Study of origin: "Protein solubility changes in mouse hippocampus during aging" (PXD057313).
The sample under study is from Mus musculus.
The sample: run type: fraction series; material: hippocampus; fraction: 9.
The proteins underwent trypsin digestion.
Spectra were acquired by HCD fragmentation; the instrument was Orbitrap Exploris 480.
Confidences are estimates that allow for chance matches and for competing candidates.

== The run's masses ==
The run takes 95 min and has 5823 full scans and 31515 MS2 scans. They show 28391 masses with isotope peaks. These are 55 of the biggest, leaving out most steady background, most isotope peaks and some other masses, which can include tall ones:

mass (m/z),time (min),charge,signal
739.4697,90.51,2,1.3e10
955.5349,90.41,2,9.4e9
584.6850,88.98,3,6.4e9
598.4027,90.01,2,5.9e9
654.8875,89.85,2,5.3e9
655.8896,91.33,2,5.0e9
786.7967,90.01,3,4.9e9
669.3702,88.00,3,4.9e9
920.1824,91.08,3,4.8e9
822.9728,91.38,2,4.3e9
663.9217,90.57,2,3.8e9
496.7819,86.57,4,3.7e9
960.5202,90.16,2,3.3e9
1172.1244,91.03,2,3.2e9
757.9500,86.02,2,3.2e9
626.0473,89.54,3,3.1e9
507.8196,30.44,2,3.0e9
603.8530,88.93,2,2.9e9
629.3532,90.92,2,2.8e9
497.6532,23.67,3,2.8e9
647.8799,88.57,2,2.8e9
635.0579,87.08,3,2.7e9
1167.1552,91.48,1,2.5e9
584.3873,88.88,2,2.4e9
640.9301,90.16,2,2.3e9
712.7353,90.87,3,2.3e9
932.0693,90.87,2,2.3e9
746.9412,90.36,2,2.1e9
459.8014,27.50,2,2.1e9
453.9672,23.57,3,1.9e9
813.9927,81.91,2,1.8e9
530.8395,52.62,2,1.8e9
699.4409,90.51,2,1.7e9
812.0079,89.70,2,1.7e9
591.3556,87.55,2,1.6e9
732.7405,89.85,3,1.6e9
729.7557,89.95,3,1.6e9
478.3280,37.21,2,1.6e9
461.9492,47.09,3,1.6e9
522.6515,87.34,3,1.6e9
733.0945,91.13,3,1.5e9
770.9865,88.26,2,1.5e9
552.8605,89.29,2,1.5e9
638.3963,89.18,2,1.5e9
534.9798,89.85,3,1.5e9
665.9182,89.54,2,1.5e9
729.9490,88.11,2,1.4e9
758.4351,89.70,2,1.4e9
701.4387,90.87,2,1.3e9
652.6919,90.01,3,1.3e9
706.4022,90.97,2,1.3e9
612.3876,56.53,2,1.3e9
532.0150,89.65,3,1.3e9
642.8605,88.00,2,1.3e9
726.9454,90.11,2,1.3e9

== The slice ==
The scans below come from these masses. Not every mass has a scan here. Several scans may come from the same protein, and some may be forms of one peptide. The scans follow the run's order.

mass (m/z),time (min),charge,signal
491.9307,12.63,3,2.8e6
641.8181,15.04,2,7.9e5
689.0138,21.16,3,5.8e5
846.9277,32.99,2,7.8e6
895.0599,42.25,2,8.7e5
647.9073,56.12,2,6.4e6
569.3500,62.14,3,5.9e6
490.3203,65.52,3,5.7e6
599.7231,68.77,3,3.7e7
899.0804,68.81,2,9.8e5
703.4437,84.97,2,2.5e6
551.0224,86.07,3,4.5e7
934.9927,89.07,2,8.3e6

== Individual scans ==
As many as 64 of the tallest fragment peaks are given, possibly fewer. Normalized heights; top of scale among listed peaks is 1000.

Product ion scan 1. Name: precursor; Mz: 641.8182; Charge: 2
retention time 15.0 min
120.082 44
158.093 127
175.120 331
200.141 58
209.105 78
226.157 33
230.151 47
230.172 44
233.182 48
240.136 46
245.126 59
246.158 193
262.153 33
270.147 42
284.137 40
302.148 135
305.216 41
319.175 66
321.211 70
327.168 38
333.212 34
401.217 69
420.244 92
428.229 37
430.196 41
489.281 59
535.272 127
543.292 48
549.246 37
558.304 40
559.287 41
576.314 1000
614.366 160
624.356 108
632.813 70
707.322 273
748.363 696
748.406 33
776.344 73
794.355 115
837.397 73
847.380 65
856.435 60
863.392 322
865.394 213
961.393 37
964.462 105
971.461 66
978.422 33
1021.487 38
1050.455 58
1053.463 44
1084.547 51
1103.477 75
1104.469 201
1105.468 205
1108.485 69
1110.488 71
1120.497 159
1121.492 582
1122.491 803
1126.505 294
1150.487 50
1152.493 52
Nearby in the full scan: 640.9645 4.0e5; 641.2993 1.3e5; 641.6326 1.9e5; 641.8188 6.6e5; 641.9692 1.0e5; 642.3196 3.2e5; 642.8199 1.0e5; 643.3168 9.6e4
Fragment ions: [(175.120, "y1"), (262.153, "y2"), (319.175, "y3"), (489.281, "y5"), (576.314, "y6"), (748.363, "y8"), (863.392, "y9"), (420.244, "b1"), (535.272, "b2"), (707.322, "b4"), (794.355, "b5"), (865.394, "b6"), (964.462, "b7"), (1021.487, "b8"), (158.093, "y1-NH3"), (245.126, "y2-NH3"), (302.148, "y3-NH3"), (401.217, "y4-NH3"), (558.304, "y6-H2O"), (559.287, "y6-NH3"), (776.344, "b5-H2O"), (847.380, "b6-H2O"), (837.397, "a6"), (632.813, "precursor-H2O^2+"), (305.216, "whole tag")]
Best match: (tmtpro)-DDGDSAVGSR (prob. 99%)
Protein: Enhancer of mRNA-decapping protein 4 (Edc4, Q3UJB9)

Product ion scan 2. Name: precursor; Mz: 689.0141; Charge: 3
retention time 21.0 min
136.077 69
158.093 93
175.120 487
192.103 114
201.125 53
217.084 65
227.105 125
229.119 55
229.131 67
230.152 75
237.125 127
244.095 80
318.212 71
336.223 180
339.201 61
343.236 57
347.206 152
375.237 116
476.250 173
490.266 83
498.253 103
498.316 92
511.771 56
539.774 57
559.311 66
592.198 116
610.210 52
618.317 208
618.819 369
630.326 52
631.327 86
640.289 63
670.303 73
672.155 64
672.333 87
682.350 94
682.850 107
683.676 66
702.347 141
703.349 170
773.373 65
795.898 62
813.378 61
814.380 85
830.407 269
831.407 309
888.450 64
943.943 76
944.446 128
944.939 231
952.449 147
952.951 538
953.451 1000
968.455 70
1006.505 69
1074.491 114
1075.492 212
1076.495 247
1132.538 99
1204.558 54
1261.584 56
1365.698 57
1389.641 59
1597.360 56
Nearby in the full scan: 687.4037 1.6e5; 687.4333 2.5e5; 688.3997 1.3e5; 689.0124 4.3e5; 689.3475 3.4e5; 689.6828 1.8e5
Fragment ions: [(175.120, "y1"), (347.206, "y3"), (476.250, "y4"), (702.347, "y6"), (830.407, "y7"), (339.201, "b3^2+"), (618.317, "b8^2+"), (682.350, "b9^2+"), (158.093, "y1-NH3"), (229.131, "y2-NH3"), (813.378, "y7-NH3"), (682.850, "b9^2+ isotope")]
Best match: (tmtpro)-SERQESVDQPEETAR (prob. 90%)
Protein: Spectrin beta chain (Sptbn4, Q8VIE5)

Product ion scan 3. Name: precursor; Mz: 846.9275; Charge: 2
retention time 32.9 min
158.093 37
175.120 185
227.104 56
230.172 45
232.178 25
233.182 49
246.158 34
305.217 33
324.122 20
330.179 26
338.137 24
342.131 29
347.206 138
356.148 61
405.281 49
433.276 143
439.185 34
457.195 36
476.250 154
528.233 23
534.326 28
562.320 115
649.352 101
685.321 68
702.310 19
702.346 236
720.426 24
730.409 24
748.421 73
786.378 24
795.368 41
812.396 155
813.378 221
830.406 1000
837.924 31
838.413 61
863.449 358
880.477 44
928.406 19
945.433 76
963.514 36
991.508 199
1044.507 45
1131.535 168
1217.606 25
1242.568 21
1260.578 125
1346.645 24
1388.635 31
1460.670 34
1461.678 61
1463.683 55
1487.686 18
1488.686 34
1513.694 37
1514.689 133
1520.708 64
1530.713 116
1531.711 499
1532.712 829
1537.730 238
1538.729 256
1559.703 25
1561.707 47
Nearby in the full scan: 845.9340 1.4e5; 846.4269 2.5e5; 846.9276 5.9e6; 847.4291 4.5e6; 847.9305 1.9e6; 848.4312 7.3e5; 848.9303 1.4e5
Relative to scan 2, the neutral mass is about 372.18 Da lighter. Recurring here: that scan's y1, y3, y4, y6 and y7.
Fragment ions: [(175.120, "y1"), (246.158, "y2"), (347.206, "y3"), (476.250, "y4"), (702.346, "y6"), (830.406, "y7"), (945.433, "y8"), (1044.507, "y9"), (1131.535, "y10"), (1260.578, "y11"), (433.276, "b1"), (562.320, "b2"), (649.352, "b3"), (748.421, "b4"), (863.449, "b5"), (991.508, "b6"), (1217.606, "b8"), (1346.645, "b9"), (158.093, "y1-NH3"), (330.179, "y3-NH3"), (685.321, "y6-NH3"), (812.396, "y7-H2O"), (813.378, "y7-NH3"), (928.406, "y8-NH3"), (1242.568, "y11-H2O"), (730.409, "b4-H2O"), (405.281, "a1"), (534.326, "a2"), (720.426, "a4"), (963.514, "a6"), (837.924, "precursor-H2O^2+"), (838.413, "precursor-NH3^2+"), (227.104, "int PE"), (338.137, "int PEE-H2O"), (356.148, "int PEE"), (457.195, "int PEET"), (528.233, "int PEETA"), (305.217, "whole tag")]
Best match: (tmtpro)-QESVDQPEETAR (prob. 99%)
Protein: Spectrin beta chain (Sptbn4, Q8VIE5)

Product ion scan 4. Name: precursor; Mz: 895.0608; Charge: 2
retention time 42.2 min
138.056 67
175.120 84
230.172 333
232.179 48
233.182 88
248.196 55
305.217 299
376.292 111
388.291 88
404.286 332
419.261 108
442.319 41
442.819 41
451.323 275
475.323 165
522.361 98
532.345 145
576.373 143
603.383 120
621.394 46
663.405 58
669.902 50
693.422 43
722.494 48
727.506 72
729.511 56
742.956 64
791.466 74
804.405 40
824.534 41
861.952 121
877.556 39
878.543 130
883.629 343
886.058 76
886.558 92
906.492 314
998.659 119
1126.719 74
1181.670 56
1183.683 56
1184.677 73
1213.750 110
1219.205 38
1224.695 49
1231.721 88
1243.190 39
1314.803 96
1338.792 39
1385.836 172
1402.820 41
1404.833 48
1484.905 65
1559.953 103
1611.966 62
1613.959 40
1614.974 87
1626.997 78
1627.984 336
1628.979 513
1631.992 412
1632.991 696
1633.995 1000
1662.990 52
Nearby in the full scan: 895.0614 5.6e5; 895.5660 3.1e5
Fragment ions: [(451.323, "y1"), (883.629, "y2"), (998.659, "y3"), (1126.719, "y4"), (1213.750, "y5"), (1314.803, "y6"), (1385.836, "y7"), (693.422, "y7^2+"), (404.286, "b1"), (475.323, "b2"), (576.373, "b3"), (663.405, "b4"), (791.466, "b5"), (906.492, "b6"), (1338.792, "b7"), (669.902, "b7^2+"), (376.292, "a1"), (886.058, "precursor-H2O^2+"), (305.217, "whole tag"), (886.558, "precursor-H2O^2+ isotope")]
Best match: (tmtpro)-VATSQDK(tmtpro)K(tmtpro) (prob. 99%)
Protein: Sodium/potassium-transporting ATPase subunit alpha (Atp1a3, A0A0G2JGX4)

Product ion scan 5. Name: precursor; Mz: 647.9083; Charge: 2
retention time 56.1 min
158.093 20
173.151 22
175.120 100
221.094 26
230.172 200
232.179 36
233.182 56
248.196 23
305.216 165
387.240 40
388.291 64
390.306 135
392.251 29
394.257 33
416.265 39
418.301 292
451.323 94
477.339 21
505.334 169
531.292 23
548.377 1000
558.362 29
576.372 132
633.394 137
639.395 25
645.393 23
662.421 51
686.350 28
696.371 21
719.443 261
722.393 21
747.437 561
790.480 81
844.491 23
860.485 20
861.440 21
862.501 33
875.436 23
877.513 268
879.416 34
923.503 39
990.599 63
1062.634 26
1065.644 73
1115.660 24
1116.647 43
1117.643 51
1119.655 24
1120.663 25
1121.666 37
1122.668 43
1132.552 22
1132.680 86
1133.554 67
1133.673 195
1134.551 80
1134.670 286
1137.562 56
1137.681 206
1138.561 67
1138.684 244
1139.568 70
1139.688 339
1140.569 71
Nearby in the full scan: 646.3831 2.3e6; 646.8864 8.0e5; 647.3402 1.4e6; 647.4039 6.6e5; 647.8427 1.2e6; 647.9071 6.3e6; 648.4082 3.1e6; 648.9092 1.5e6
Fragment ions: [(451.323, "y1"), (548.377, "y2"), (662.421, "y3"), (719.443, "y4"), (790.480, "y5"), (877.513, "y6"), (418.301, "b1"), (505.334, "b2"), (576.372, "b3"), (633.394, "b4"), (747.437, "b5"), (844.491, "b6"), (645.393, "y3-NH3"), (860.485, "y6-NH3"), (558.362, "b3-H2O"), (390.306, "a1"), (477.339, "a2"), (639.395, "precursor-NH3^2+"), (305.216, "whole tag")]
Best match: (tmtpro)-LSAGNPK(tmtpro) (prob. 99%)
Protein: SH2 domain-containing adapter protein F (Shf, Q8CG80)

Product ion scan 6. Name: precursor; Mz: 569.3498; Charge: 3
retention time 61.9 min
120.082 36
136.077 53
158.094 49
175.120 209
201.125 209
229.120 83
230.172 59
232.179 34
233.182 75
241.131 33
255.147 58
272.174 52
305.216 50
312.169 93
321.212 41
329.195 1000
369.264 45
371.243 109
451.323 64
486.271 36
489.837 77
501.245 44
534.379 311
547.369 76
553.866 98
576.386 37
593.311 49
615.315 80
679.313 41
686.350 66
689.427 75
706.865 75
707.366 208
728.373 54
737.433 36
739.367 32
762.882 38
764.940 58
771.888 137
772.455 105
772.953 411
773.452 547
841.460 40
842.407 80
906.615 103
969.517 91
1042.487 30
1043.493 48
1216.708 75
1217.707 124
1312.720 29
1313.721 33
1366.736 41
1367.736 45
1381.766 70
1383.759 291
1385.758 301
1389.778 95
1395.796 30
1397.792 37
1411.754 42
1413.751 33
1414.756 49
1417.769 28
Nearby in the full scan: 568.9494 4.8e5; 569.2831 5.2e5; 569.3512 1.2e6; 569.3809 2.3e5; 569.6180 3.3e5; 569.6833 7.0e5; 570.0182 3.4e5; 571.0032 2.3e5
Fragment ions: [(175.120, "y1"), (272.174, "y2"), (329.195, "y3"), (501.245, "y5"), (728.373, "y7"), (841.460, "y8"), (969.517, "y10"), (369.264, "b1^2+"), (489.837, "b4^2+"), (553.866, "b5^2+"), (689.427, "b8^2+"), (158.094, "y1-NH3"), (255.147, "y2-NH3"), (312.169, "y3-NH3"), (305.216, "whole tag")]
Best match: (tmtpro)-K(tmtpro)GALQVGDGPR (prob. 99%)
Protein: Agrin (Agrn, A2ASQ1)

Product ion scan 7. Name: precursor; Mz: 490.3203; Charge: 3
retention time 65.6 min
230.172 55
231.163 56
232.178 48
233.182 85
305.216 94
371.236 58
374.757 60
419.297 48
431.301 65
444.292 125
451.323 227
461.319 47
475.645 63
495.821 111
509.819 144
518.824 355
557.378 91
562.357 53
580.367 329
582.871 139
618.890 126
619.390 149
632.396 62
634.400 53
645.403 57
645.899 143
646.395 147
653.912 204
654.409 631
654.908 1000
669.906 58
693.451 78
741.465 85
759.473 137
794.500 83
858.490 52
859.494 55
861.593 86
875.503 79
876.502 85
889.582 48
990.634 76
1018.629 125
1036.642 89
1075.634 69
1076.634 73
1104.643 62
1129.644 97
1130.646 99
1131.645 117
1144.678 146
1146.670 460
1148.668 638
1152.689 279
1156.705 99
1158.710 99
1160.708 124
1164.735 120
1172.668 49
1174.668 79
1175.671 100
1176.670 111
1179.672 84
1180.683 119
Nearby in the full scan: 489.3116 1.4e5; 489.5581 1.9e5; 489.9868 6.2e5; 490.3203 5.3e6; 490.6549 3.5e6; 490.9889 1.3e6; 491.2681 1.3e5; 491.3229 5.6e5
Fragment ions: [(451.323, "y1"), (580.367, "y2"), (693.451, "y3"), (794.500, "y4"), (461.319, "b1"), (231.163, "b1^2+"), (889.582, "b5"), (1018.629, "b6"), (509.819, "b6^2+"), (562.357, "y2-H2O"), (557.378, "b2-NH3"), (759.473, "b4-NH3"), (861.593, "a5"), (990.634, "a6"), (305.216, "whole tag")]
Best match: (tmtpro)-RLTTIEK(tmtpro) (prob. 65%) or (tmtpro)-RITTLEK(tmtpro) (prob. 35%)
Protein: Spectrin beta chain (Sptbn4, Q8VIE5) (or a close relative)

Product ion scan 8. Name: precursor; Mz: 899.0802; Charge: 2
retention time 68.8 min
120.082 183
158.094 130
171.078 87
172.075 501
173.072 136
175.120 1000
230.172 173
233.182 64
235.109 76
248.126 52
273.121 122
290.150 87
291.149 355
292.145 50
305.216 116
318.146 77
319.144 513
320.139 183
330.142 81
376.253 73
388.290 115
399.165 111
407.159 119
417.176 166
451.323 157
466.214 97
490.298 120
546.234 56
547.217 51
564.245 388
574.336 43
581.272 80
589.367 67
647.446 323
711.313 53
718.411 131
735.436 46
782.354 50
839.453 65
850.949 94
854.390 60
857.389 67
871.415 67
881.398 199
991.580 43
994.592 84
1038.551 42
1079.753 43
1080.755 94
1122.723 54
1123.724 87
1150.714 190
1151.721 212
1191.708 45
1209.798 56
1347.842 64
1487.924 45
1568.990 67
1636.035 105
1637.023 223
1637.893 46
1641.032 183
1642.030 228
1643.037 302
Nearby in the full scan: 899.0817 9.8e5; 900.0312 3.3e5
Fragment ions: [(451.323, "y1"), (647.446, "y3"), (1079.753, "y4"), (376.253, "b1"), (490.298, "b2"), (589.367, "b3"), (718.411, "b4"), (1150.714, "b5"), (1122.723, "a5"), (305.216, "whole tag"), (1151.721, "b5 isotope")]
Best match: (tmtpro)-ANVEK(tmtpro)PVK(tmtpro) (prob. 90%)
Protein: Golgi reassembly-stacking protein 2 (Gorasp2, Q99JX3) (or a close relative)

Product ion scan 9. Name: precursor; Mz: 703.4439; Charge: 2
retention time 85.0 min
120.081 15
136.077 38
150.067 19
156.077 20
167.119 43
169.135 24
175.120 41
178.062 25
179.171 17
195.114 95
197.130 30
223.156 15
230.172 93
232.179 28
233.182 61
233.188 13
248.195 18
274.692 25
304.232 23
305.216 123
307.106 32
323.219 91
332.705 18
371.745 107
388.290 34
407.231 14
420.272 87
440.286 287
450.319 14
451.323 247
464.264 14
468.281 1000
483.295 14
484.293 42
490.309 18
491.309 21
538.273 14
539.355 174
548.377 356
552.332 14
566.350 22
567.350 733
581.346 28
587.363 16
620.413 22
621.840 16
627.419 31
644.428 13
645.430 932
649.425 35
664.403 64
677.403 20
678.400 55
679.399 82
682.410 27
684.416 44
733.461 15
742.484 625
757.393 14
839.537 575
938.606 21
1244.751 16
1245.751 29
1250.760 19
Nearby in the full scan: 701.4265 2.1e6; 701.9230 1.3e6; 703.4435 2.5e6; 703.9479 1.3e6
Fragment ions: [(451.323, "y1"), (548.377, "y2"), (645.430, "y3"), (742.484, "y4"), (371.745, "y4^2+"), (839.537, "y5"), (420.272, "y5^2+"), (938.606, "y6"), (468.281, "b1"), (567.350, "b2"), (664.403, "b3"), (627.419, "y3-H2O"), (440.286, "a1"), (539.355, "a2"), (167.119, "int PP-CO"), (169.135, "int VP-CO"), (195.114, "int PP"), (197.130, "int VP"), (136.077, "imm. Y"), (305.216, "whole tag")]
Best match: (tmtpro)-YVPPPPK(tmtpro) (prob. 98%)
Protein: Transmembrane protein 185B (Tmem185b, Q8R3R5)

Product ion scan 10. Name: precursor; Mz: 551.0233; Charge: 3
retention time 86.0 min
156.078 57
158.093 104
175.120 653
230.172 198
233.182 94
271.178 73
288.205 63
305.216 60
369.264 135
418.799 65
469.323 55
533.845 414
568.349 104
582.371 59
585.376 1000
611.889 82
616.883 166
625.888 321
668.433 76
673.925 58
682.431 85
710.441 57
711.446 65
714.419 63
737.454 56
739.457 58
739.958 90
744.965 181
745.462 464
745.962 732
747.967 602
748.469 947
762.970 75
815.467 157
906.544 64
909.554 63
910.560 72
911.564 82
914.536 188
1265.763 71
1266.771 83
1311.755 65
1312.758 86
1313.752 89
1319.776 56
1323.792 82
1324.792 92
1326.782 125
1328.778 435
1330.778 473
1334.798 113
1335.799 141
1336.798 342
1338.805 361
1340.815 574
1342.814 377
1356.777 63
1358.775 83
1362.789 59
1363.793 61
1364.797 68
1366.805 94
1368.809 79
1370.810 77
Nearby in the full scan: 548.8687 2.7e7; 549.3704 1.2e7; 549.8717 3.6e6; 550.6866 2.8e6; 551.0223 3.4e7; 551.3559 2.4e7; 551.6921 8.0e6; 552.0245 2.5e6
Fragment ions: [(175.120, "y1"), (288.205, "y2"), (585.376, "y5"), (714.419, "y6"), (815.467, "y7"), (914.536, "y8"), (369.264, "b1^2+"), (418.799, "b2^2+"), (469.323, "b3^2+"), (533.845, "b4^2+"), (582.371, "b5^2+"), (625.888, "b6^2+"), (682.431, "b7^2+"), (158.093, "y1-NH3"), (271.178, "y2-NH3"), (568.349, "y5-NH3"), (616.883, "b6-H2O^2+"), (305.216, "whole tag")]
Best match: (tmtpro)-K(tmtpro)VTEPSILR (prob. 99%)
Protein: Kinesin-like protein KIF1A (Kif1a, P33173)

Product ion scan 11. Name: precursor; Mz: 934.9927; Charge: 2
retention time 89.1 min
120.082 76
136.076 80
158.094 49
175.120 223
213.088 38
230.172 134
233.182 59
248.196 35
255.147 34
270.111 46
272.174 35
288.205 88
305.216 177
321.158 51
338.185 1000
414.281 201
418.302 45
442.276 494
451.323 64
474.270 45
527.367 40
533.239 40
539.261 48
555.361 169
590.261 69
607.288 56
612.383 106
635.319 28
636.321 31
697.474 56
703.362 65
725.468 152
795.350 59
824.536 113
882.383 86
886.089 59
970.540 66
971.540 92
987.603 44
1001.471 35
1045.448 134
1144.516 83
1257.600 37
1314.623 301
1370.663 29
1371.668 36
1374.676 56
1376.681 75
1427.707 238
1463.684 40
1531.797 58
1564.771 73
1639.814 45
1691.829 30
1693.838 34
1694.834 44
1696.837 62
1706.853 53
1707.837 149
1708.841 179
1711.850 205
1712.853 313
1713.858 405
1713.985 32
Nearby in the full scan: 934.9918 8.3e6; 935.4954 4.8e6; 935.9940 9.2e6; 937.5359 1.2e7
Fragment ions: [(175.120, "y1"), (338.185, "y2"), (607.288, "y5"), (795.350, "y7"), (882.383, "y8"), (1045.448, "y9"), (1144.516, "y10"), (1257.600, "y11"), (1314.623, "y12"), (1427.707, "y13"), (442.276, "b1"), (555.361, "b2"), (612.383, "b3"), (725.468, "b4"), (824.536, "b5"), (987.603, "b6"), (1531.797, "b12"), (158.094, "y1-NH3"), (321.158, "y2-NH3"), (533.239, "y4-NH3"), (590.261, "y5-NH3"), (414.281, "a1"), (527.367, "a2"), (697.474, "a4"), (213.088, "int PD"), (270.111, "int GPD"), (136.076, "imm. Y"), (305.216, "whole tag")]
Best match: (tmtpro)-HIGLVYSGMGPDYR (prob. 99%)
Protein: Proteasome subunit alpha type-2 (Psma2, P49722)

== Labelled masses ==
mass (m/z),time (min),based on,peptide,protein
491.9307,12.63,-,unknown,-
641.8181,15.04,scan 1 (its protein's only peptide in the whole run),(tmtpro)-DDGDSAVGSR,Edc4 (rests on one peptide)
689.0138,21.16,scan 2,(tmtpro)-SERQESVDQPEETAR,Sptbn4
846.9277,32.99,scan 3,(tmtpro)-QESVDQPEETAR,Sptbn4
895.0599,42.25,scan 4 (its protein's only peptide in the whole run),(tmtpro)-VATSQDK(tmtpro)K(tmtpro),Atp1a3 (rests on one peptide)
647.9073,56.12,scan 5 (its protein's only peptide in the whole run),(tmtpro)-LSAGNPK(tmtpro),Shf (rests on one peptide)
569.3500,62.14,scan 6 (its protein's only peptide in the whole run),(tmtpro)-K(tmtpro)GALQVGDGPR,Agrn (rests on one peptide)
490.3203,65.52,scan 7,(tmtpro)-RLTTIEK(tmtpro) (I or L uncertain),Sptbn4 (or a close relative)
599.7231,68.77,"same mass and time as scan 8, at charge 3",(tmtpro)-ANVEK(tmtpro)PVK(tmtpro),Gorasp2 (or a close relative)
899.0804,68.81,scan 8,(tmtpro)-ANVEK(tmtpro)PVK(tmtpro),Gorasp2 (or a close relative)
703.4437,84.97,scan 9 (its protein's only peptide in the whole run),(tmtpro)-YVPPPPK(tmtpro),Tmem185b (rests on one peptide)
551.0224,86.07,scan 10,(tmtpro)-K(tmtpro)VTEPSILR,Kif1a
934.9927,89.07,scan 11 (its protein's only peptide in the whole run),(tmtpro)-HIGLVYSGMGPDYR,Psma2 (rests on one peptide)

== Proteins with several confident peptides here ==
- Scans 2, 3 and 7: 3 peptides of Spectrin beta chain (Sptbn4, Q8VIE5). These scans cover residues 2105-2111 and 2245-2259 of its 2561 residues. 1 of the peptides could also come from a close relative.